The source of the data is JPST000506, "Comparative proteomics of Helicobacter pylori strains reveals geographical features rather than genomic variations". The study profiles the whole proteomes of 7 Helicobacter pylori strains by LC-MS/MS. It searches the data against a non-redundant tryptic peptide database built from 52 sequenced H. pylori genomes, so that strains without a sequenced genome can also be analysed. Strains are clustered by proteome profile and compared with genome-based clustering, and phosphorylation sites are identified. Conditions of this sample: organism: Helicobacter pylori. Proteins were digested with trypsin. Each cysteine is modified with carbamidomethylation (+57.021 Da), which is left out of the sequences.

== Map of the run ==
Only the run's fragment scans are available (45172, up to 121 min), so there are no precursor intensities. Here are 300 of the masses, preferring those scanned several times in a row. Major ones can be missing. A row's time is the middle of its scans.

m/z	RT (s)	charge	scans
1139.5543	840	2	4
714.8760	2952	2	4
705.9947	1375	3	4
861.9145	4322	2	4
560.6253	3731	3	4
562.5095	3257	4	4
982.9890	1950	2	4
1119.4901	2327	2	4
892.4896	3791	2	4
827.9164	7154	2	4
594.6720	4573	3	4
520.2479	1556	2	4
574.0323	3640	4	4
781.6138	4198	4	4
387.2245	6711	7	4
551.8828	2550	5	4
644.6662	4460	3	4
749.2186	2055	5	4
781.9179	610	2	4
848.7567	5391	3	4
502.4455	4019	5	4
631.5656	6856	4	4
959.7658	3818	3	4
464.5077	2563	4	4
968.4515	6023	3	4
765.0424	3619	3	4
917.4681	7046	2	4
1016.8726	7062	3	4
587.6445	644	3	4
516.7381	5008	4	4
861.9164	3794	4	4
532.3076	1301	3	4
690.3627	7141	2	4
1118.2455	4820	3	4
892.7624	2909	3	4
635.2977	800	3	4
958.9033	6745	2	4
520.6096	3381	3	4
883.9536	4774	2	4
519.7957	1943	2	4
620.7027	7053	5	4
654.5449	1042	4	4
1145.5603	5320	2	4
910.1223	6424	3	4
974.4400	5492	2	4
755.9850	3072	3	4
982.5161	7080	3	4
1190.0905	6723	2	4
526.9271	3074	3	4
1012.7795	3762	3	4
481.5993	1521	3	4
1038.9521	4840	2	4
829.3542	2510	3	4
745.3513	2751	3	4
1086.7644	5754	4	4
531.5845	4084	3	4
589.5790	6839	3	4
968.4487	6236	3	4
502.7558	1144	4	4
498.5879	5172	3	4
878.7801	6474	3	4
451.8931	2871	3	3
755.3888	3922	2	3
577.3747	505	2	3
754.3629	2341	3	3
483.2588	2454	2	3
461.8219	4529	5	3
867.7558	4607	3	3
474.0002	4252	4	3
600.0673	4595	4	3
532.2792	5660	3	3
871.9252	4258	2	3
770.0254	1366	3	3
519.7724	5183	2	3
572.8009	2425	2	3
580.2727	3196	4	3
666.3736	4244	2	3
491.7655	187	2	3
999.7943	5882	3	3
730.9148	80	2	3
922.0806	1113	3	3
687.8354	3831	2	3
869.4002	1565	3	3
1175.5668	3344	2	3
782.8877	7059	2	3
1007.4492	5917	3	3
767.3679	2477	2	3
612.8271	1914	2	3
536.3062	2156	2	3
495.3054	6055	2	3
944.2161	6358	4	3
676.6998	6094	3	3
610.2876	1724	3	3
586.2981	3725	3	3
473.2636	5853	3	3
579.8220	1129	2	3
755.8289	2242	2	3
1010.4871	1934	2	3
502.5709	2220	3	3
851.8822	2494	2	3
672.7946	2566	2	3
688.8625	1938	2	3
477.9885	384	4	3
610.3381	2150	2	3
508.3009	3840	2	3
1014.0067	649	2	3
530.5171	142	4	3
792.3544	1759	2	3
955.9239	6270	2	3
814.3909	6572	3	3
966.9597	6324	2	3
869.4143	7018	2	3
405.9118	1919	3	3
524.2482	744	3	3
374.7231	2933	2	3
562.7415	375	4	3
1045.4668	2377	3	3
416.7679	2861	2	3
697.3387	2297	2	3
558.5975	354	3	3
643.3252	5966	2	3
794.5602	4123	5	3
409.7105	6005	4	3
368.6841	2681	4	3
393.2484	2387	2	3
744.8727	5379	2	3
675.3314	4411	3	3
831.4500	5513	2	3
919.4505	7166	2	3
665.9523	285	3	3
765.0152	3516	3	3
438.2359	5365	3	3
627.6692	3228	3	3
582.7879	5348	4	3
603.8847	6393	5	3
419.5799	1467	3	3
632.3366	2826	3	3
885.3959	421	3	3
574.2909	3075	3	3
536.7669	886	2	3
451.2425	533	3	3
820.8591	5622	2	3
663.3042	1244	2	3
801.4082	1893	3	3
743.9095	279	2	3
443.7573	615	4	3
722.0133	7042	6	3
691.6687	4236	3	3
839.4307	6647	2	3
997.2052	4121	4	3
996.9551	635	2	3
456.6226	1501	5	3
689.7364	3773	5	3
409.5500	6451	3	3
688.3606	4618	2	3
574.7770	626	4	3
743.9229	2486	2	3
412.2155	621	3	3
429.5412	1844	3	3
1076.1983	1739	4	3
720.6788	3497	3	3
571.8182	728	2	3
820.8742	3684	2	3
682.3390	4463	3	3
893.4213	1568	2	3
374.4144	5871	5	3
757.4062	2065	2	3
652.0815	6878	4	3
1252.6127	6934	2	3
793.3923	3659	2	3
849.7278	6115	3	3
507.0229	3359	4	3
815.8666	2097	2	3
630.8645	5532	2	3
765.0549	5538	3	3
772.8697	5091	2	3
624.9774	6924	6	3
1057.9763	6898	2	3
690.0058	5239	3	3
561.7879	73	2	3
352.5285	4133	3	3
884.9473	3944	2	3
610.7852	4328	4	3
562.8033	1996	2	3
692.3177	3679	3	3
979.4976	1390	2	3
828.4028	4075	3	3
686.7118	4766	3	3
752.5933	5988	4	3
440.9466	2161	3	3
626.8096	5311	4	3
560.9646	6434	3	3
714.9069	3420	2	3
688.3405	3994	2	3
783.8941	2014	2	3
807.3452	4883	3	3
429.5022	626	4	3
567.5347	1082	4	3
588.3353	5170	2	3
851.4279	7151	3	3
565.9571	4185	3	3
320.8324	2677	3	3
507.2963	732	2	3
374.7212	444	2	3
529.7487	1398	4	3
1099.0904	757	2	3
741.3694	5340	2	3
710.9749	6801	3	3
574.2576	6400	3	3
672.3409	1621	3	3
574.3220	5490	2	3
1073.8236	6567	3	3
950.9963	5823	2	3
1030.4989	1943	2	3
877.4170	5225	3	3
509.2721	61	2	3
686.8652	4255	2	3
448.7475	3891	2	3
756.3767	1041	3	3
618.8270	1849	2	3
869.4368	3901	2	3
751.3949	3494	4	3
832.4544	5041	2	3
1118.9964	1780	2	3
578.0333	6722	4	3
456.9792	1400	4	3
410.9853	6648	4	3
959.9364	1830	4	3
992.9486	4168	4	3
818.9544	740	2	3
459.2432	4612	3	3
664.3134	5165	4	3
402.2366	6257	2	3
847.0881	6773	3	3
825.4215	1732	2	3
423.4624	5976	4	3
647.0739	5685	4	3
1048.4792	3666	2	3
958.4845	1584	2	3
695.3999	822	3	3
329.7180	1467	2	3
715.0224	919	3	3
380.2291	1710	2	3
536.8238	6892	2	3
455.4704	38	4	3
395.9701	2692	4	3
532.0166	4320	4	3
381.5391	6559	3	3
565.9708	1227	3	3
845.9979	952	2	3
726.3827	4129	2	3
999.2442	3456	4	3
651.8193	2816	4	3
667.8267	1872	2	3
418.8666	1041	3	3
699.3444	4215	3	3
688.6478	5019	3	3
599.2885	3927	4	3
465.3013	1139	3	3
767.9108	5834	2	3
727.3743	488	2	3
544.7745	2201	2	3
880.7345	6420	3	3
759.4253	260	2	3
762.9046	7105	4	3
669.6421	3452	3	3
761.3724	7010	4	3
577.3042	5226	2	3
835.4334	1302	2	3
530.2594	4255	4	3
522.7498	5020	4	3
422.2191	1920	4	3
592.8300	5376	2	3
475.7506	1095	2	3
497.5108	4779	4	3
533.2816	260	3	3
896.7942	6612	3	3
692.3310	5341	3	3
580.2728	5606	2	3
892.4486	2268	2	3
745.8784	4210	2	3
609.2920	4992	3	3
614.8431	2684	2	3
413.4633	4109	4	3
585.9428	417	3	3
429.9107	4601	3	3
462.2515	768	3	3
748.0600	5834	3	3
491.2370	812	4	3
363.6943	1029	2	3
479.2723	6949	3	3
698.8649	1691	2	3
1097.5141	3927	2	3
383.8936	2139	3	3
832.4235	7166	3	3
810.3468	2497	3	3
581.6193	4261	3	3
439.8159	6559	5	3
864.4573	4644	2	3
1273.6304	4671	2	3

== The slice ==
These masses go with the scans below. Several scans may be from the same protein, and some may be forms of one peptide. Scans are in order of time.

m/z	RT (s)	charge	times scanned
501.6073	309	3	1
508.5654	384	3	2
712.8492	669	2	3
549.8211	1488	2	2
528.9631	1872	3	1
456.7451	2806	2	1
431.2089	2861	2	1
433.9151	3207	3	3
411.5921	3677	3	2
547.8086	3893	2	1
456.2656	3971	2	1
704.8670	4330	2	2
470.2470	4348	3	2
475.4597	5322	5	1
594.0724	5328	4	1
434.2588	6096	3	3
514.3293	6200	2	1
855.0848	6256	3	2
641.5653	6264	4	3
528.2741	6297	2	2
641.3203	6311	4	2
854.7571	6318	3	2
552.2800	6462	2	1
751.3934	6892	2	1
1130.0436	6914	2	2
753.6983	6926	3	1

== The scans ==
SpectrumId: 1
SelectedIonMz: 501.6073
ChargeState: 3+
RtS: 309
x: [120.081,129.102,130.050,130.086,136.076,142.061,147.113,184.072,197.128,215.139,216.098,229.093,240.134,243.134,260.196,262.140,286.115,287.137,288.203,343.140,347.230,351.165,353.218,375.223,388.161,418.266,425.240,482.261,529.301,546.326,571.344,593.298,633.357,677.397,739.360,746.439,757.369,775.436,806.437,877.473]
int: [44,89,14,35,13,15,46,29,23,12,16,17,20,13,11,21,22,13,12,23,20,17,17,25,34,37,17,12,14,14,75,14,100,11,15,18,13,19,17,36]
Peak annotations: 147.11 [y1], 260.20 [y2], 347.23 [y3], 418.27 [y4], 546.33 [y5], 633.36 [y6], 746.44 [y7], 757.37 [b6], 129.10 [y1-H2O], 130.09 [y1-NH3], 529.30 [y5-NH3], 240.13 [b2-H2O], 353.22 [b3-H2O], 482.26 [b4-H2O], 739.36 [b6-H2O], 287.14 [internal SQA]
Putative peptide: EKLEQEISQASLK - high
Protein: Uncharacterized protein (AM496_00225, A0ABD4B8Y1)

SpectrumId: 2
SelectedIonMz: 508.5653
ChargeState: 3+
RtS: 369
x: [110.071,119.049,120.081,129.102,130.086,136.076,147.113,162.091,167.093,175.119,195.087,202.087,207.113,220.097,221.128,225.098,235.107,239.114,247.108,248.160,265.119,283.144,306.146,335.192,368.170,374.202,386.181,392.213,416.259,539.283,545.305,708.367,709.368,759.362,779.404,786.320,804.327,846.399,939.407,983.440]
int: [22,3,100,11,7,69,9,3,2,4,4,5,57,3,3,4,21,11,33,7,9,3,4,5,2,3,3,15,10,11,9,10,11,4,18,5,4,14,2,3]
Peak annotations: 147.11 [y1], 248.16 [y2], 335.19 [y3], 392.21 [y4], 539.28 [y5], 759.36 [y7], 846.40 [y8], 129.10 [y1-H2O], 130.09 [y1-NH3], 374.20 [y4-H2O], 804.33 [b7-H2O], 265.12 [a2], 225.10 [internal HS], 239.11 [internal TH], 368.17 [internal FTH-H2O], 386.18 [internal FTH], 110.07 [imm. H], 120.08 [imm. F], 136.08 [imm. Y]
Putative peptide: EYFTHSGYFGSTK - high
Protein: Large ribosomal subunit protein uL13 (rplM, P56038)
Likely co-fragmented peptide: SFAYEGALR (2+, m/z 507.26): 175.12 [y1], 235.11 [b2], 306.15 [b3], 416.26 [y4], 545.31 [y5], 708.37 [y6], 779.40 [y7]

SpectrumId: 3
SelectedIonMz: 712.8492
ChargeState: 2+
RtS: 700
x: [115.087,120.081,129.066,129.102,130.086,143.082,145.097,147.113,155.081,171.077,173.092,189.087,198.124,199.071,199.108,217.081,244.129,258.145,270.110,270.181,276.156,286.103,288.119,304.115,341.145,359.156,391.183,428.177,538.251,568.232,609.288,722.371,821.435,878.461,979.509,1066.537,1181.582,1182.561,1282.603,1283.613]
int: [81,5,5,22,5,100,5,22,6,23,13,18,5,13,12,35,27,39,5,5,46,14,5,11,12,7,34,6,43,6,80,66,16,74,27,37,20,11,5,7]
Peak annotations: 147.11 [y1], 276.16 [y2], 391.18 [y3], 538.25 [y4], 609.29 [y5], 722.37 [y6], 821.44 [y7], 878.46 [y8], 979.51 [y9], 1066.54 [y10], 143.08 [b2], 244.13 [b3], 359.16 [b4], 129.10 [y1-H2O], 130.09 [y1-NH3], 258.15 [y2-H2O], 341.15 [b4-H2O], 428.18 [b5-H2O], 115.09 [a2], 145.10 [internal AT-CO], 155.08 [internal AT-H2O], 171.08 [internal ST-H2O], 173.09 [internal AT], 189.09 [internal ST], 199.07 [internal TD-H2O], 217.08 [internal TD], 270.11 [internal ATD-H2O], 270.18 [internal GVI], 286.10 [internal TDS-H2O], 288.12 [internal ATD], 304.12 [internal TDS], 120.08 [imm. F]
Putative peptide: AATDSTGVIAFDEK - high
Protein: a variant or close relative of Tryptophan--tRNA ligase (trpS, A0ABD7CDE8)

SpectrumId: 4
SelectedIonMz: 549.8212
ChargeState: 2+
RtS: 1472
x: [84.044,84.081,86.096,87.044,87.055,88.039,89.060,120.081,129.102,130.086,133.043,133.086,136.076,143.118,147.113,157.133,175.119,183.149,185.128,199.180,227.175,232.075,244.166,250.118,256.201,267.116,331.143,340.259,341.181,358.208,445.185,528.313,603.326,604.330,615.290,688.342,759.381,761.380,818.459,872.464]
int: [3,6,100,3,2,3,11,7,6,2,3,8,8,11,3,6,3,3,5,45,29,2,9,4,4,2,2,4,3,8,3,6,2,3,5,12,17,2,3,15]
Peak annotations: 147.11 [y1], 244.17 [y2], 358.21 [y3], 528.31 [y5], 688.34 [y6], 759.38 [y7], 872.46 [y8], 227.18 [b2], 340.26 [b3], 129.10 [y1-H2O], 130.09 [y1-NH3], 341.18 [y3-NH3], 199.18 [a2], 157.13 [internal LA-CO], 185.13 [internal LA], 232.08 [internal AC], 331.14 [internal CGI], 445.19 [internal CGIN], 84.08 [imm. K-NH3], 86.10 [imm. L/I], 87.06 [imm. N], 133.04 [imm. C(cam)]
Putative peptide: LLLACGINPK - high
Protein: Tryptophan--tRNA ligase (trpS, A0ABD7CDE8)

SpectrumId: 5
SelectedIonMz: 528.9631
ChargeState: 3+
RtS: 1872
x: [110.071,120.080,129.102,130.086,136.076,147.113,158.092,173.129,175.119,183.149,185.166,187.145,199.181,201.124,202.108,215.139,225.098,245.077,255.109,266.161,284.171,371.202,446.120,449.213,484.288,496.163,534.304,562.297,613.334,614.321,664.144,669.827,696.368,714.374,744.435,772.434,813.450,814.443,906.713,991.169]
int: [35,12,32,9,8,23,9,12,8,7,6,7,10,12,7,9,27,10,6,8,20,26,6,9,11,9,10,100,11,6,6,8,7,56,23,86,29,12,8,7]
Peak annotations: 147.11 [y1], 284.17 [y2], 371.20 [y3], 484.29 [y4], 613.33 [y5], 714.37 [y6], 813.45 [y7], 449.21 [b3], 562.30 [b4], 772.43 [b6], 129.10 [y1-H2O], 130.09 [y1-NH3], 266.16 [y2-H2O], 696.37 [y6-H2O], 534.30 [a4], 744.44 [a6], 173.13 [internal VT-CO], 201.12 [internal VT], 225.10 [internal SH], 110.07 [imm. H], 136.08 [imm. Y]
Putative peptide: ERYIPLVTEISHK - low / ERYIPIVTEISHK - low
Protein: Glycosyl transferase family 1 (BB451_05600, A0AB73S4L2)

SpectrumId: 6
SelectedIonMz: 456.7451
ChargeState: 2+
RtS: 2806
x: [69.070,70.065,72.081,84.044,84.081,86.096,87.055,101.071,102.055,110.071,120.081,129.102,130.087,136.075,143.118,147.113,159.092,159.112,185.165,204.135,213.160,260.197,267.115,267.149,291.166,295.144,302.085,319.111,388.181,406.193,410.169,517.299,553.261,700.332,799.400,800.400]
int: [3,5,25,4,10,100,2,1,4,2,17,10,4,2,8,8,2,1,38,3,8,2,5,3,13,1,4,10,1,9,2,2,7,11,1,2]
Peak annotations: 147.11 [y1], 204.14 [y2], 291.17 [y3], 406.19 [y4], 553.26 [y5], 700.33 [y6], 799.40 [y7], 213.16 [b2], 129.10 [y1-H2O], 130.09 [y1-NH3], 388.18 [y4-H2O], 185.17 [a2], 267.15 [internal FF-CO], 295.14 [internal FF], 410.17 [internal FFD], 72.08 [imm. V], 84.08 [imm. K-NH3], 86.10 [imm. L/I], 120.08 [imm. F]
Putative peptide: IVFFDSGK - high
Protein: Probable ABC transporter ATP-binding protein PEB1C (EGV97_07120, A0A2A6Y2L2)

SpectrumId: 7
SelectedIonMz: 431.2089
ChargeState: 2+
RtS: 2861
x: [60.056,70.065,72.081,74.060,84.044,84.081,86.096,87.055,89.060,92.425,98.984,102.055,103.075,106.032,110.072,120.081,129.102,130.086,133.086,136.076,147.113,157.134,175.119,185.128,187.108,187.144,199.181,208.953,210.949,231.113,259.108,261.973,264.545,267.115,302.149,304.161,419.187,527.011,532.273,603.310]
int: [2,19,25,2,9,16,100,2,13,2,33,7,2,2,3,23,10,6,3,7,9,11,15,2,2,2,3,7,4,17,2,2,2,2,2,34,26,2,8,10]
Peak annotations: 175.12 [y1], 304.16 [y2], 419.19 [y3], 532.27 [y4], 603.31 [y5], 259.11 [b2], 84.04 [a1], 231.11 [a2], 302.15 [a3], 157.13 [internal AL-CO], 185.13 [internal AL], 86.10 [imm. L/I], 102.06 [imm. E], 120.08 [imm. F]
Putative peptide: [Gln->pyro-Glu]-QFALDER - high
Protein: Glycosyl transferase family 1 (BB451_05600, A0AB73S4L2)

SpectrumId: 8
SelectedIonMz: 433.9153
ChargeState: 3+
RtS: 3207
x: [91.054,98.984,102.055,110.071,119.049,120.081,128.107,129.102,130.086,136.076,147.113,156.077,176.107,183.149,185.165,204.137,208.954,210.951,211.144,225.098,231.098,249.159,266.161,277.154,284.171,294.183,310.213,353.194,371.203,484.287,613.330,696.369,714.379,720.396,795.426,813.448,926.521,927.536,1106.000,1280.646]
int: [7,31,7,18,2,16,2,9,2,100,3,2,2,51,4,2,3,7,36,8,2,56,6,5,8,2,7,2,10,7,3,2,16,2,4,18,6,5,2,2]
Peak annotations: 147.11 [y1], 284.17 [y2], 371.20 [y3], 484.29 [y4], 613.33 [y5], 714.38 [y6], 813.45 [y7], 926.52 [y8], 277.15 [b2], 129.10 [y1-H2O], 130.09 [y1-NH3], 266.16 [y2-H2O], 353.19 [y3-H2O], 696.37 [y6-H2O], 795.43 [y7-H2O], 249.16 [a2], 183.15 [internal IP-CO], 211.14 [internal IP], 225.10 [internal SH], 231.10 [internal TE], 310.21 [internal PLV], 102.06 [imm. E], 110.07 [imm. H], 136.08 [imm. Y]
Putative peptide: YIPLVTEISHK - low / YIPIVTEISHK - low
Protein: Glycosyl transferase family 1 (BB451_05600, A0AB73S4L2)

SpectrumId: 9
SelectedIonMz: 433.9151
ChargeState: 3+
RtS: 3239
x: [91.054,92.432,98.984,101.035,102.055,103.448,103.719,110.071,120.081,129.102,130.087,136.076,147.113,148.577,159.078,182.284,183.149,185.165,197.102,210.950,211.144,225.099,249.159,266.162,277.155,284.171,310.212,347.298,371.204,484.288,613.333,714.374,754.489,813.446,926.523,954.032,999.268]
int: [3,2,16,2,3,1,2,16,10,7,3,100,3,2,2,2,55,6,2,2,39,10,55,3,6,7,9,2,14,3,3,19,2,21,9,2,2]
Peak annotations: 147.11 [y1], 284.17 [y2], 371.20 [y3], 484.29 [y4], 613.33 [y5], 714.37 [y6], 813.45 [y7], 926.52 [y8], 277.16 [b2], 129.10 [y1-H2O], 130.09 [y1-NH3], 266.16 [y2-H2O], 249.16 [a2], 183.15 [internal IP-CO], 197.10 [internal SH-CO], 211.14 [internal IP], 225.10 [internal SH], 310.21 [internal PLV], 102.06 [imm. E], 110.07 [imm. H], 136.08 [imm. Y]
Putative peptide: YIPLVTEISHK - low / YIPIVTEISHK - low
Protein: Glycosyl transferase family 1 (BB451_05600, A0AB73S4L2)

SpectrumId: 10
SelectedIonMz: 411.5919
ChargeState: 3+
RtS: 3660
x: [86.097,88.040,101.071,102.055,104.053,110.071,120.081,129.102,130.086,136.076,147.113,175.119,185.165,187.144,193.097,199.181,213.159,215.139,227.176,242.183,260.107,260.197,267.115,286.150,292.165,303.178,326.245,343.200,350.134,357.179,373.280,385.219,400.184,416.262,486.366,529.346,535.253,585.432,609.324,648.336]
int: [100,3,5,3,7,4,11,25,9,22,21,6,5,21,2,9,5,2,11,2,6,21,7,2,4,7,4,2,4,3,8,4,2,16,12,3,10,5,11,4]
Peak annotations: 147.11 [y1], 260.20 [y2], 373.28 [y3], 187.14 [y3 2+], 486.37 [y4], 585.43 [y5], 292.17 [b2], 535.25 [b4], 648.34 [b5], 129.10 [y1-H2O], 130.09 [y1-NH3], 185.17 [internal IV-CO], 199.18 [internal LL-CO], 213.16 [internal IV], 227.18 [internal LL], 326.25 [internal IVL], 357.18 [internal QDI], 86.10 [imm. L/I], 88.04 [imm. D], 101.07 [imm. Q], 136.08 [imm. Y]
Putative peptide: YKQDIVLLLK - high
Protein: Glycosyl transferase family 1 (BB451_05600, A0AB73S4L2)

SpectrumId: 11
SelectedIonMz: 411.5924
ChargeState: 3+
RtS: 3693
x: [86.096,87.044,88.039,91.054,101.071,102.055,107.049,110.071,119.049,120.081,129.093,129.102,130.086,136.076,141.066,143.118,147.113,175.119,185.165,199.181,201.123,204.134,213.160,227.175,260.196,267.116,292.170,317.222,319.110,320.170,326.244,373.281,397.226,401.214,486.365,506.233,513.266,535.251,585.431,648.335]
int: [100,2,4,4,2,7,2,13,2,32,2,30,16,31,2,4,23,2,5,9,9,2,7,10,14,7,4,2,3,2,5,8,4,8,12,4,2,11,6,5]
The same precursor as scan 10. The peaks in common include scan 10's b4, b5, y1, y2, y3, y4 and y5.
Peak annotations: 147.11 [y1], 260.20 [y2], 373.28 [y3], 486.37 [y4], 585.43 [y5], 535.25 [b4], 648.34 [b5], 129.10 [y1-H2O], 130.09 [y1-NH3], 185.17 [internal IV-CO], 199.18 [internal LL-CO], 213.16 [internal IV], 227.18 [internal LL], 326.24 [internal IVL], 86.10 [imm. L/I], 88.04 [imm. D], 101.07 [imm. Q], 136.08 [imm. Y]
Putative peptide: YKQDIVLLLK - high
Protein: Glycosyl transferase family 1 (BB451_05600, A0AB73S4L2)

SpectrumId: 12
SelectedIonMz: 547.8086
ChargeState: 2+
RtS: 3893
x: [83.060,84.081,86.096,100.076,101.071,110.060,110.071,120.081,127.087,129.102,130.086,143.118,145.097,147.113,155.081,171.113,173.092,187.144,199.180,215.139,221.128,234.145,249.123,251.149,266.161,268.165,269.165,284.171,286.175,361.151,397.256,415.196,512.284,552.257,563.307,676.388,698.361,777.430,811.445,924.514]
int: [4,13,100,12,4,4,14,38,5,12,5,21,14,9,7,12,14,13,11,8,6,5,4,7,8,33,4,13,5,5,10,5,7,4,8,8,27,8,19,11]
Peak annotations: 147.11 [y1], 234.15 [y2], 563.31 [y5], 676.39 [y6], 777.43 [y7], 171.11 [b2], 129.10 [y1-H2O], 130.09 [y1-NH3], 143.12 [a2], 187.14 [internal TI-CO], 215.14 [internal TI], 221.13 [internal FT-CO], 249.12 [internal FT], 84.08 [imm. K-NH3], 86.10 [imm. L/I], 120.08 [imm. F]
Putative peptide: VAFTITDISK - high
Protein: Lipid A deacylase LpxR family protein (EC547_00070, A0AB37V1S1)

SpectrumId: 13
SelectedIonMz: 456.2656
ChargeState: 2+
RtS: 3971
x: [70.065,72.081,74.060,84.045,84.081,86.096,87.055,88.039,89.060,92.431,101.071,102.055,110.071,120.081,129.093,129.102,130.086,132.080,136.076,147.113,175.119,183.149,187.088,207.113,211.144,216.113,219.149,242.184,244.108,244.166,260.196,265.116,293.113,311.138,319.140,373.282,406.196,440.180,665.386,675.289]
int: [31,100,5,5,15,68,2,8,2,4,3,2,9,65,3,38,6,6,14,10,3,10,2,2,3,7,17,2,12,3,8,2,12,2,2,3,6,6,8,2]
Peak annotations: 147.11 [y1], 260.20 [y2], 373.28 [y3], 665.39 [y5], 129.10 [y1-H2O], 130.09 [y1-NH3], 242.18 [y2-H2O], 219.15 [a2], 265.12 [internal YE-CO], 293.11 [internal YE], 311.14 [internal FY], 406.20 [internal YEI], 440.18 [internal FYE], 72.08 [imm. V], 84.05 [imm. E-H2O], 84.08 [imm. K-NH3], 86.10 [imm. L/I], 102.06 [imm. E], 120.08 [imm. F], 136.08 [imm. Y]
Putative peptide: VFYEILK - medium / VFYELLK - very low
Protein: Homoserine kinase (thrB, O25690)

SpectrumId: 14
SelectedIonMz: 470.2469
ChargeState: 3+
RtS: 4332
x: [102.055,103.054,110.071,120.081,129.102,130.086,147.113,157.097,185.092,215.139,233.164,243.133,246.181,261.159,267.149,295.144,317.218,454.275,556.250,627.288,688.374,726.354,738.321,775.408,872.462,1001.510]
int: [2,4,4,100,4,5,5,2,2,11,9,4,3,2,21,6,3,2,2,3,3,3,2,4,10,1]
Peak annotations: 147.11 [y1], 246.18 [y2], 317.22 [y3], 454.28 [y4], 688.37 [y6], 775.41 [y7], 872.46 [y8], 1001.51 [y9], 295.14 [b2], 129.10 [y1-H2O], 130.09 [y1-NH3], 267.15 [a2], 157.10 [internal PS-CO], 185.09 [internal PS], 215.14 [internal IE-CO], 233.16 [internal FI-CO], 243.13 [internal IE], 261.16 [internal FI], 556.25 [internal PSSFH], 627.29 [internal PSSFHA], 102.06 [imm. E], 110.07 [imm. H], 120.08 [imm. F]
Putative peptide: FFIEPSSFHAVK - high
Protein: Homoserine kinase (thrB, O25690)

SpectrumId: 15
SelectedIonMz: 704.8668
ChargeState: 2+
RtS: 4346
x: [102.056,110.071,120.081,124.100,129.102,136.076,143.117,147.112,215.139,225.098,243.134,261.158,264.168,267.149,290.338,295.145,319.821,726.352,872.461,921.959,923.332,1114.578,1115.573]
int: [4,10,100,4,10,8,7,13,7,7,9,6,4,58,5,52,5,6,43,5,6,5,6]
Same neutral mass as scan 14, in a different charge state and at about the same time. Shared peaks include that scan's b2, y1 and y8.
Peak annotations: 147.11 [y1], 872.46 [y8], 1114.58 [y10], 295.15 [b2], 129.10 [y1-H2O], 267.15 [a2], 215.14 [internal IE-CO], 243.13 [internal IE], 261.16 [internal FI], 102.06 [imm. E], 110.07 [imm. H], 120.08 [imm. F], 1115.57 [y10 M+1]
Putative peptide: FFIEPSSFHAVK - fairly high
Protein: Homoserine kinase (thrB, O25690)

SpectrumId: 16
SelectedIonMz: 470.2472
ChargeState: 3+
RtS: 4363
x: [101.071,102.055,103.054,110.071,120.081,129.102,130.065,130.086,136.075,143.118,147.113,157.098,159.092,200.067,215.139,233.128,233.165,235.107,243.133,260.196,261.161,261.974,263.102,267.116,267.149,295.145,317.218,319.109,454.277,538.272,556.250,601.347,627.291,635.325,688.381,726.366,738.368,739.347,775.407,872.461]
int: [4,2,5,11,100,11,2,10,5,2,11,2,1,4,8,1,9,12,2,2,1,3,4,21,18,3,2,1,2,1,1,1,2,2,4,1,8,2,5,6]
Same neutral mass as scan 15, at another charge and at about the same time. Shared peaks include that scan's b2, y1 and y8.
Peak annotations: 147.11 [y1], 317.22 [y3], 454.28 [y4], 601.35 [y5], 688.38 [y6], 775.41 [y7], 872.46 [y8], 295.15 [b2], 129.10 [y1-H2O], 130.09 [y1-NH3], 267.15 [a2], 215.14 [internal IE-CO], 233.17 [internal FI-CO], 235.11 [internal SF], 243.13 [internal IE], 261.16 [internal FI], 556.25 [internal PSSFH], 627.29 [internal PSSFHA], 102.06 [imm. E], 110.07 [imm. H], 120.08 [imm. F]
Putative peptide: FFIEPSSFHAVK - high
Protein: Homoserine kinase (thrB, O25690)

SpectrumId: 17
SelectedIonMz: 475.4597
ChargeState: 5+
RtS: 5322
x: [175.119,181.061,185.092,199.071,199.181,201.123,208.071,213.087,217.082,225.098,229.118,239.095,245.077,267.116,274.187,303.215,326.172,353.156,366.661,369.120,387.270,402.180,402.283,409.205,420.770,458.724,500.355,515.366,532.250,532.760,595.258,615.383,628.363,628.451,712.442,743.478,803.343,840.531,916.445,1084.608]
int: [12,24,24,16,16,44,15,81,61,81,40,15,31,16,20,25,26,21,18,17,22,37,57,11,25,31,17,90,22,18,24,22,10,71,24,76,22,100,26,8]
Peak annotations: 303.22 [y2], 402.28 [y3], 515.37 [y4], 628.45 [y5], 743.48 [y6], 840.53 [y7], 420.77 [y7 2+], 1084.61 [y9], 225.10 [b2], 353.16 [b3], 595.26 [b6], 366.66 [b7 2+], 402.18 [b8 2+], 916.45 [b9], 458.72 [b9 2+], 185.09 [internal PD-CO], 201.12 [internal LD-CO], 213.09 [internal PD], 217.08 [internal DE-CO], 229.12 [internal LD], 245.08 [internal DE], 326.17 [internal PDI]
Putative peptide: SHQGANHAIFLLDEPDIIVRK - high
Protein: Tryptophan--tRNA ligase (trpS, A0ABD7CDE8)

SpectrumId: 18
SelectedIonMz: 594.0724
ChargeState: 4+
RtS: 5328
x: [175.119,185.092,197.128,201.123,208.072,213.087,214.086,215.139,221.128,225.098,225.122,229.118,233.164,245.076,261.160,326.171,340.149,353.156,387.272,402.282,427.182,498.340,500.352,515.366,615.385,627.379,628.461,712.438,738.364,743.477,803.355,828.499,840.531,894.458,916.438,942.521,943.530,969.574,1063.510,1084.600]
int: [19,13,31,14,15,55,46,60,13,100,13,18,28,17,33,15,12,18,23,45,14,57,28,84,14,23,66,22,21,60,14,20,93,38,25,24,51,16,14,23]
The same neutral mass as scan 17, in a different charge state and at about the same time. The peaks in common include that scan's b2, b3, b9, y3, y4, y6, y7 and y9.
Peak annotations: 402.28 [y3], 515.37 [y4], 743.48 [y6], 840.53 [y7], 969.57 [y8], 1084.60 [y9], 225.10 [b2], 353.16 [b3], 803.36 [b8], 916.44 [b9], 1063.51 [b10], 498.34 [y4-NH3], 185.09 [internal PD-CO], 201.12 [internal LD-CO], 213.09 [internal PD], 229.12 [internal LD], 233.16 [internal IF-CO], 245.08 [internal DE], 261.16 [internal IF], 326.17 [internal PDI]
Putative peptide: SHQGANHAIFLLDEPDIIVRK - high
Protein: Tryptophan--tRNA ligase (trpS, A0ABD7CDE8)

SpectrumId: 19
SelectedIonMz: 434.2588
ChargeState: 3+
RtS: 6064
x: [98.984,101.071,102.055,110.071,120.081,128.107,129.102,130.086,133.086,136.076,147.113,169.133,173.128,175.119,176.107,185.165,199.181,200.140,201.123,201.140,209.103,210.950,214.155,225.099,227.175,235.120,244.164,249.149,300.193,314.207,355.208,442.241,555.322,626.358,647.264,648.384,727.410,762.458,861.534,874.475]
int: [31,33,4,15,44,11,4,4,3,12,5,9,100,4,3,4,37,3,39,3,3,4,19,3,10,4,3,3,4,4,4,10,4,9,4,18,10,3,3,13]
Peak annotations: 147.11 [y1], 355.21 [y3], 442.24 [y4], 555.32 [y5], 626.36 [y6], 727.41 [y7], 874.48 [y8], 201.12 [b2], 314.21 [b3], 129.10 [y1-H2O], 130.09 [y1-NH3], 200.14 [y2-H2O], 173.13 [a2], 199.18 [internal IL-CO], 209.10 [internal HA], 225.10 [internal SH], 227.18 [internal IL], 110.07 [imm. H], 120.08 [imm. F]
Putative peptide: SILIFTAISHAK - high
Protein: Uroporphyrinogen-III synthase (HG562_05995, A0AAE7TRF2)

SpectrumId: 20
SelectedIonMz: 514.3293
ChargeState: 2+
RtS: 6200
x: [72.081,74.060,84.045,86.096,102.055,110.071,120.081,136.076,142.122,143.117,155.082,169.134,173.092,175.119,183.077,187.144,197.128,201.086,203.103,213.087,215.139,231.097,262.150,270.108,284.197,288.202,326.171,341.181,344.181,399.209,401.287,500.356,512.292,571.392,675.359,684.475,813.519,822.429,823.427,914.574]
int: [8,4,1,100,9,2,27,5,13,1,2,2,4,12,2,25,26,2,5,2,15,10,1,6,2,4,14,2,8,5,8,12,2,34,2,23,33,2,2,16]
Peak annotations: 175.12 [y1], 288.20 [y2], 401.29 [y3], 500.36 [y4], 571.39 [y5], 684.48 [y6], 813.52 [y7], 914.57 [y8], 215.14 [b2], 344.18 [b3], 197.13 [b2-H2O], 326.17 [b3-H2O], 187.14 [a2], 203.10 [internal TE-CO], 213.09 [internal TE-H2O], 231.10 [internal TE], 284.20 [internal IAV], 72.08 [imm. V], 74.06 [imm. T], 84.05 [imm. E-H2O], 86.10 [imm. L/I], 102.06 [imm. E]
Putative peptide: ITEIAVLLR - high
Protein: Large ribosomal subunit protein uL13 (rplM, P56038)

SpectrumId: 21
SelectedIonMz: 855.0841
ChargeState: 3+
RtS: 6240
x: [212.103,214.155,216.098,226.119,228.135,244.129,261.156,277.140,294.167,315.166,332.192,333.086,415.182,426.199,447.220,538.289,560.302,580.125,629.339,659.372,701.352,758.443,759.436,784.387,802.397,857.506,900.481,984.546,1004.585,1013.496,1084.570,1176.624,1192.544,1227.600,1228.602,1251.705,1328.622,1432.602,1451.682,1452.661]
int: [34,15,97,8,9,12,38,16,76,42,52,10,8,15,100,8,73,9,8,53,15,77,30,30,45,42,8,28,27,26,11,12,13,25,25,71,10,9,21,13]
Peak annotations: 261.16 [y2], 332.19 [y3], 447.22 [y4], 560.30 [y5], 659.37 [y6], 758.44 [y7], 857.51 [y8], 1004.59 [y9], 1176.62 [y11], 1451.68 [y13], 294.17 [b2], 538.29 [b4], 701.35 [b5], 802.40 [b6], 1013.50 [b8], 1227.60 [b10], 244.13 [y2-NH3], 315.17 [y3-NH3], 277.14 [b2-NH3], 784.39 [b6-H2O], 212.10 [internal PN], 333.09 [internal DCG], 426.20 [internal PNVD], 1228.60 [b10 M+1]
Putative peptide: HRPFYTPNVDCGDFVVVIN[Deamidated]ANK - high
Protein: Large ribosomal subunit protein uL13 (rplM, P56038)

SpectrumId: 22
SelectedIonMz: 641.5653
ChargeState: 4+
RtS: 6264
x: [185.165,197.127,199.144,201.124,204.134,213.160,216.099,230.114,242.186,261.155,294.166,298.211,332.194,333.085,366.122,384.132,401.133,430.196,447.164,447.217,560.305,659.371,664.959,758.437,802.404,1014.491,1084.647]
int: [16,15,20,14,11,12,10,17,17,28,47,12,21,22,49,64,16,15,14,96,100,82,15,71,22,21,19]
The same neutral mass as scan 21, at another charge and at about the same time. The peaks in common include that scan's b2, b6, y2, y3, y4, y5, y6 and y7.
Peak annotations: 261.16 [y2], 332.19 [y3], 447.22 [y4], 560.31 [y5], 659.37 [y6], 758.44 [y7], 294.17 [b2], 802.40 [b6], 430.20 [y4-NH3], 185.17 [internal VI-CO], 199.14 [internal VV], 213.16 [internal VI], 298.21 [internal VVV], 333.09 [internal DCG]
Putative peptide: HRPFYTPNVDCGDFVVVIN[Deamidated]ANK - fairly high
Protein: Large ribosomal subunit protein uL13 (rplM, P56038)

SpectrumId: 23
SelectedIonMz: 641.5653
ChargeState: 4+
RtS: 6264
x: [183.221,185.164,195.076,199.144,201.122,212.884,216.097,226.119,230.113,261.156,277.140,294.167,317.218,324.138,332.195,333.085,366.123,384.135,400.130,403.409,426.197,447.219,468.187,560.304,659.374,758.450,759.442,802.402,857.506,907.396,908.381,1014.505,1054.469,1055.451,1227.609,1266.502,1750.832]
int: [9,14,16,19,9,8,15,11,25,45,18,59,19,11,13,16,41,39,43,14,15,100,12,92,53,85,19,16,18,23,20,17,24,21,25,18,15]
The same precursor as scan 22 and at about the same time. Recurring here: scan 22's b2, b6, y2, y3, y4, y5, y6 and y7.
Peak annotations: 261.16 [y2], 332.20 [y3], 447.22 [y4], 560.30 [y5], 659.37 [y6], 758.45 [y7], 857.51 [y8], 294.17 [b2], 802.40 [b6], 1227.61 [b10], 277.14 [b2-NH3], 199.14 [internal VV], 333.09 [internal DCG], 426.20 [internal PNVD]
Putative peptide: HRPFYTPNVDCGDFVVVIN[Deamidated]ANK - fairly high
Protein: Large ribosomal subunit protein uL13 (rplM, P56038)

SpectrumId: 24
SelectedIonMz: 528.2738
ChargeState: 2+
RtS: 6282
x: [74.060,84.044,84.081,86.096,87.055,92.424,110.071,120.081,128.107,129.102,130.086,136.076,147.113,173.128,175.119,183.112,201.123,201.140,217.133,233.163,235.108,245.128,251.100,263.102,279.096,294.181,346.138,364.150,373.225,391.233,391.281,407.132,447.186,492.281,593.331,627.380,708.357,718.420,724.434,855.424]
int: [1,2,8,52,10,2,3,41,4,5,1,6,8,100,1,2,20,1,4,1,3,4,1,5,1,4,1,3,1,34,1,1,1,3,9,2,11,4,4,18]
Peak annotations: 147.11 [y1], 294.18 [y2], 391.23 [y3], 492.28 [y4], 593.33 [y5], 708.36 [y6], 855.42 [y7], 201.12 [b2], 129.10 [y1-H2O], 130.09 [y1-NH3], 373.23 [y3-H2O], 183.11 [b2-H2O], 173.13 [a2], 217.13 [internal PF-CO], 235.11 [internal FD-CO], 245.13 [internal PF], 263.10 [internal FD], 346.14 [internal FDT-H2O], 364.15 [internal FDT], 74.06 [imm. T], 84.08 [imm. K-NH3], 86.10 [imm. L/I], 120.08 [imm. F]
Putative peptide: SLFDTTPFK - high
Protein: Glycosyl transferase family 1 (BB451_05600, A0AB73S4L2)

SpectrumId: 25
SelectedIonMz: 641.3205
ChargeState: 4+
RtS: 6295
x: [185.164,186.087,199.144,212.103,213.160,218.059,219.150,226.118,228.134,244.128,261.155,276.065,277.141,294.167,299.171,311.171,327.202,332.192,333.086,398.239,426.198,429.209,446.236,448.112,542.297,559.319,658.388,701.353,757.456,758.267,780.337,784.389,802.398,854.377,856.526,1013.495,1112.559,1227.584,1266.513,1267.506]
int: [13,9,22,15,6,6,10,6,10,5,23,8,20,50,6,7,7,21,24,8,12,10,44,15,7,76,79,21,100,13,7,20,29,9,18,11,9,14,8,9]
Compared with scan 21, this peptide measures about 0.98 Da lighter. Recurring here: that scan's b2, b5, b6, b8, b10, y2 and y3. Shifted by that mass: that scan's y4 to 446.24, y5 to 559.32, y6 to 658.39, y7 to 757.46, y8 to 856.53.
Peak annotations: 261.16 [y2], 332.19 [y3], 446.24 [y4], 559.32 [y5], 658.39 [y6], 757.46 [y7], 856.53 [y8], 294.17 [b2], 701.35 [b5], 802.40 [b6], 1013.50 [b8], 1112.56 [b9], 1227.58 [b10], 780.34 [b13 2+], 244.13 [y2-NH3], 429.21 [y4-NH3], 542.30 [y5-NH3], 277.14 [b2-NH3], 784.39 [b6-H2O], 185.16 [internal VI-CO], 186.09 [internal NA], 199.14 [internal VV], 212.10 [internal PN], 213.16 [internal VI], 218.06 [internal CG], 228.13 [internal IN], 276.07 [internal DC], 299.17 [internal INA], 311.17 [internal PNV], 327.20 [internal VIN], 333.09 [internal DCG], 398.24 [internal VINA], 426.20 [internal PNVD], 448.11 [internal DCGD]
Putative peptide: HRPFYTPNVDCGDFVVVINANK - high
Protein: Large ribosomal subunit protein uL13 (rplM, P56038)

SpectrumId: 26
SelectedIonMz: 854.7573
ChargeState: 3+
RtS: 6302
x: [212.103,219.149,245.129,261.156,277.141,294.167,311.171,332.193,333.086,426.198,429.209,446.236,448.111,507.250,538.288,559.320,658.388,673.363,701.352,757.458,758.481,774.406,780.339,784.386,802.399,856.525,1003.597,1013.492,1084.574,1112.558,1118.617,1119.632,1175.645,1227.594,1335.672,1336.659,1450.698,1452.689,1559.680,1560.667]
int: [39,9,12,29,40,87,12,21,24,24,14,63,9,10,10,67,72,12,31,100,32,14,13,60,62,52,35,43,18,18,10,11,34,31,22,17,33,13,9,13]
Same neutral mass as scan 25, in a different charge state and at about the same time. Shared peaks include scan 25's b13 2+, y2, y3, y4, y5, y6, y7 and y8.
Peak annotations: 261.16 [y2], 332.19 [y3], 446.24 [y4], 559.32 [y5], 658.39 [y6], 757.46 [y7], 856.53 [y8], 1003.60 [y9], 1118.62 [y10], 1175.65 [y11], 1335.67 [y12], 1450.70 [y13], 294.17 [b2], 538.29 [b4], 701.35 [b5], 802.40 [b6], 1013.49 [b8], 507.25 [b8 2+], 1112.56 [b9], 1227.59 [b10], 1559.68 [b13], 780.34 [b13 2+], 429.21 [y4-NH3], 277.14 [b2-NH3], 784.39 [b6-H2O], 774.41 [a6], 1084.57 [a9], 212.10 [internal PN], 245.13 [internal PF], 311.17 [internal PNV], 333.09 [internal DCG], 426.20 [internal PNVD], 448.11 [internal DCGD]
Putative peptide: HRPFYTPNVDCGDFVVVINANK - high
Protein: Large ribosomal subunit protein uL13 (rplM, P56038)

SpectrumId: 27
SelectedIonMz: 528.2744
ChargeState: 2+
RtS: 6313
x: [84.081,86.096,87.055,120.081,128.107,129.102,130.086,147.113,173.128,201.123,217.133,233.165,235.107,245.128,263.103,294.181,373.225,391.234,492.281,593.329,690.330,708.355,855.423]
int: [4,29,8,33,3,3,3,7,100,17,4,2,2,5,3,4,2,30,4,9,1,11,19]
Same precursor as scan 24. The peaks in common include scan 24's b2, y1, y2, y3, y4, y5, y6 and y7.
Peak annotations: 147.11 [y1], 294.18 [y2], 391.23 [y3], 492.28 [y4], 593.33 [y5], 708.36 [y6], 855.42 [y7], 201.12 [b2], 129.10 [y1-H2O], 130.09 [y1-NH3], 373.23 [y3-H2O], 173.13 [a2], 217.13 [internal PF-CO], 235.11 [internal FD-CO], 245.13 [internal PF], 263.10 [internal FD], 84.08 [imm. K-NH3], 86.10 [imm. L/I], 120.08 [imm. F]
Putative peptide: SLFDTTPFK - high
Protein: Glycosyl transferase family 1 (BB451_05600, A0AB73S4L2)

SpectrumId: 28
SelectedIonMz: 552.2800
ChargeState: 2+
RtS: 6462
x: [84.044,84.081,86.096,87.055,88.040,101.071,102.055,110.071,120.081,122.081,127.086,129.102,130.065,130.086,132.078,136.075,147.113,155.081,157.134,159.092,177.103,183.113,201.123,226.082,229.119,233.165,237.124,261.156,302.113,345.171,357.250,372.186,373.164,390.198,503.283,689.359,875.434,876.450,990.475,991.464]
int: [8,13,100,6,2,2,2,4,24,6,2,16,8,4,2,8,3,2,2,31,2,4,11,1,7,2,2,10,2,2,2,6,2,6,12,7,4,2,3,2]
Peak annotations: 147.11 [y1], 261.16 [y2], 390.20 [y3], 503.28 [y4], 689.36 [y5], 875.43 [y6], 990.48 [y7], 229.12 [b2], 129.10 [y1-H2O], 130.09 [y1-NH3], 372.19 [y3-H2O], 201.12 [a2], 302.11 [internal DW], 345.17 [internal WW-CO], 373.16 [internal WW], 84.04 [imm. E-H2O], 84.08 [imm. K-NH3], 86.10 [imm. L/I], 87.06 [imm. N], 88.04 [imm. D], 102.06 [imm. E], 159.09 [imm. W]
Putative peptide: IDWWLENK - high
Protein: Glycosyl transferase family 1 (BB451_05600, A0AB73S4L2)

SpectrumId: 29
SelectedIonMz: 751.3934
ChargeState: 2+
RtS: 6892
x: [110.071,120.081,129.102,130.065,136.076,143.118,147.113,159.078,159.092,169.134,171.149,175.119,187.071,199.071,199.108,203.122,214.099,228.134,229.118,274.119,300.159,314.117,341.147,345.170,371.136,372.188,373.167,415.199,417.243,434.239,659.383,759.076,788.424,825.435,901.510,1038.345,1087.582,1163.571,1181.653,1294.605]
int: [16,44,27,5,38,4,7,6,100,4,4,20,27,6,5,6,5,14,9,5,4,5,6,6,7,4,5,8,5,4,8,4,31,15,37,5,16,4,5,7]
Relative to scan 28, the neutral mass is about 398.23 Da heavier. Recurring here: that scan's b2. Shifted by that mass: scan 28's y2 to 659.38 (y5 here), y3 to 788.42 (y6 here), y4 to 901.51 (y7 here), y5 to 1087.58 (y8 here).
Peak annotations: 175.12 [y1], 417.24 [y3], 659.38 [y5], 788.42 [y6], 901.51 [y7], 1087.58 [y8], 229.12 [b2], 415.20 [b3], 345.17 [internal WW-CO], 372.19 [internal ENK], 373.17 [internal WW], 159.09 [imm. W]
Putative peptide: IDWWLENKLER - high
Protein: Glycosyl transferase family 1 (BB451_05600, A0AB73S4L2)

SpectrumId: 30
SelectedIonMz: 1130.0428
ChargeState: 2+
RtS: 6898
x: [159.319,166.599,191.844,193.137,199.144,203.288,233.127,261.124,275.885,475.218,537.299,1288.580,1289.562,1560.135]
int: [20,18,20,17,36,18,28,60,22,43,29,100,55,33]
Peak annotations: 537.30 [y4], 1288.58 [y11], 199.14 [b2], 475.22 [internal PYVD]
Putative peptide: VVAPYVDNLGSEEEGYYNLK - low
Protein: Glycosyl transferase family 1 (BB451_05600, A0AB73S4L2), if the peptide is right

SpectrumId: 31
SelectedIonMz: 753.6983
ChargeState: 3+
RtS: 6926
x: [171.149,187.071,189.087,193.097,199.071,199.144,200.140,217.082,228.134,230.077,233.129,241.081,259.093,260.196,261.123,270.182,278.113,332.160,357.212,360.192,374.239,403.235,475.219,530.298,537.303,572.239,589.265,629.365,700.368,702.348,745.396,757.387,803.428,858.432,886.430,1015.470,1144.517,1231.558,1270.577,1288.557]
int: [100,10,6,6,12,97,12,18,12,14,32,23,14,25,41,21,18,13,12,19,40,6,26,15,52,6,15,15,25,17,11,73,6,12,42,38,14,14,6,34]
Peak annotations: 260.20 [y2], 374.24 [y3], 537.30 [y4], 700.37 [y5], 757.39 [y6], 886.43 [y7], 1015.47 [y8], 1144.52 [y9], 1231.56 [y10], 1288.56 [y11], 199.14 [b2], 270.18 [b3], 530.30 [b5], 629.37 [b6], 858.43 [b8], 357.21 [y3-NH3], 171.15 [a2], 187.07 [internal EG], 189.09 [internal SE-CO], 199.07 [internal SE-H2O], 200.14 [internal NL-CO], 217.08 [internal SE], 228.13 [internal NL], 230.08 [internal DN], 233.13 [internal PY-CO], 241.08 [internal EE-H2O], 259.09 [internal EE], 261.12 [internal PY], 278.11 [internal YN], 332.16 [internal APY], 360.19 [internal PYV], 475.22 [internal PYVD], 589.27 [internal PYVDN], 702.35 [internal PYVDNL]
Putative peptide: VVAPYVDNLGSEEEGYYNLK - high
Protein: Glycosyl transferase family 1 (BB451_05600, A0AB73S4L2)

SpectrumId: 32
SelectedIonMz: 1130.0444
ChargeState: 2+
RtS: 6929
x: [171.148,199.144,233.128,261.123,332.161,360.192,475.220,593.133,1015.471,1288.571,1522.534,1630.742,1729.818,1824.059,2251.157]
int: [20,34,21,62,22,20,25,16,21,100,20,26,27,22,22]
Same neutral mass as scan 31, at another charge and at about the same time. Recurring here: that scan's b2, y8 and y11.
Peak annotations: 1015.47 [y8], 1288.57 [y11], 1630.74 [y14], 1729.82 [y15], 199.14 [b2], 171.15 [a2], 233.13 [internal PY-CO], 261.12 [internal PY], 332.16 [internal APY], 360.19 [internal PYV], 475.22 [internal PYVD]
Putative peptide: VVAPYVDNLGSEEEGYYNLK - fairly high
Protein: Glycosyl transferase family 1 (BB451_05600, A0AB73S4L2)

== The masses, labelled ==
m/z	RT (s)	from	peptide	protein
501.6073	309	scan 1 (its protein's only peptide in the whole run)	EKLEQEISQASLK	Uncharacterized protein (A0ABD4B8Y1) (rests on one peptide)
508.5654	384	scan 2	EYFTHSGYFGSTK	rplM
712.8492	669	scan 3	AATDSTGVIAFDEK	a variant or close relative of trpS
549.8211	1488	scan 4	LLLACGINPK	trpS
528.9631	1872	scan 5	ERYIPLVTEISHK (I or L uncertain)	Glycosyl transferase family 1 (A0AB73S4L2)
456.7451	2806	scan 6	IVFFDSGK	Probable ABC transporter ATP-binding protein PEB1C (A0A2A6Y2L2)
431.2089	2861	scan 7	[Gln->pyro-Glu]-QFALDER	Glycosyl transferase family 1 (A0AB73S4L2)
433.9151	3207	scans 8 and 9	YIPLVTEISHK (I or L uncertain)	Glycosyl transferase family 1 (A0AB73S4L2)
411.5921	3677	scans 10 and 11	YKQDIVLLLK	Glycosyl transferase family 1 (A0AB73S4L2)
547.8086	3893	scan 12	VAFTITDISK	Lipid A deacylase LpxR family protein (A0AB37V1S1)
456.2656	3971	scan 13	VFYEILK (I or L uncertain)	thrB
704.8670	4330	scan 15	FFIEPSSFHAVK	thrB
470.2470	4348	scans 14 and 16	FFIEPSSFHAVK	thrB
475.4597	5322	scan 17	SHQGANHAIFLLDEPDIIVRK	trpS
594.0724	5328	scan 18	SHQGANHAIFLLDEPDIIVRK	trpS
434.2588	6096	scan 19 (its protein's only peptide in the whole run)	SILIFTAISHAK	Uroporphyrinogen-III synthase (A0AAE7TRF2) (rests on one peptide)
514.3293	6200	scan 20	ITEIAVLLR	rplM
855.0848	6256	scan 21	HRPFYTPNVDCGDFVVVIN[Deamidated]ANK	rplM
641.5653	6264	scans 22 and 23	HRPFYTPNVDCGDFVVVIN[Deamidated]ANK	rplM
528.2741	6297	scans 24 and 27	SLFDTTPFK	Glycosyl transferase family 1 (A0AB73S4L2)
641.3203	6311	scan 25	HRPFYTPNVDCGDFVVVINANK	rplM
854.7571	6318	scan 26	HRPFYTPNVDCGDFVVVINANK	rplM
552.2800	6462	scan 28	IDWWLENK	Glycosyl transferase family 1 (A0AB73S4L2)
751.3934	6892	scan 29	IDWWLENKLER	Glycosyl transferase family 1 (A0AB73S4L2)
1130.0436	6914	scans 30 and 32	VVAPYVDNLGSEEEGYYNLK	Glycosyl transferase family 1 (A0AB73S4L2)
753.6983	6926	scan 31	VVAPYVDNLGSEEEGYYNLK	Glycosyl transferase family 1 (A0AB73S4L2)

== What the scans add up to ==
- Scans 2, 20, 21, 22, 23, 25 and 26: 3 peptides of Large ribosomal subunit protein uL13 (rplM, P56038). These scans cover residues 28-36, 39-60 and 72-84 of its 141 residues.
- Scans 3, 4, 17 and 18: 3 peptides of Tryptophan--tRNA ligase (trpS, A0ABD7CDE8) or of its close relatives.
- Scans 5, 7, 8, 9, 10, 11, 24, 27, 28, 29, 31 and 32: 8 peptides of Glycosyl transferase family 1 (BB451_05600, A0AB73S4L2). These scans cover residues 37-69, 196-204, 229-238, 313-319 and 334-344 of its 389 residues. Scan 30 may belong here too.
- Scans 13, 14, 15 and 16: 2 peptides of Homoserine kinase (thrB, O25690). These scans cover residues 29-40 and 60-66 of its 293 residues.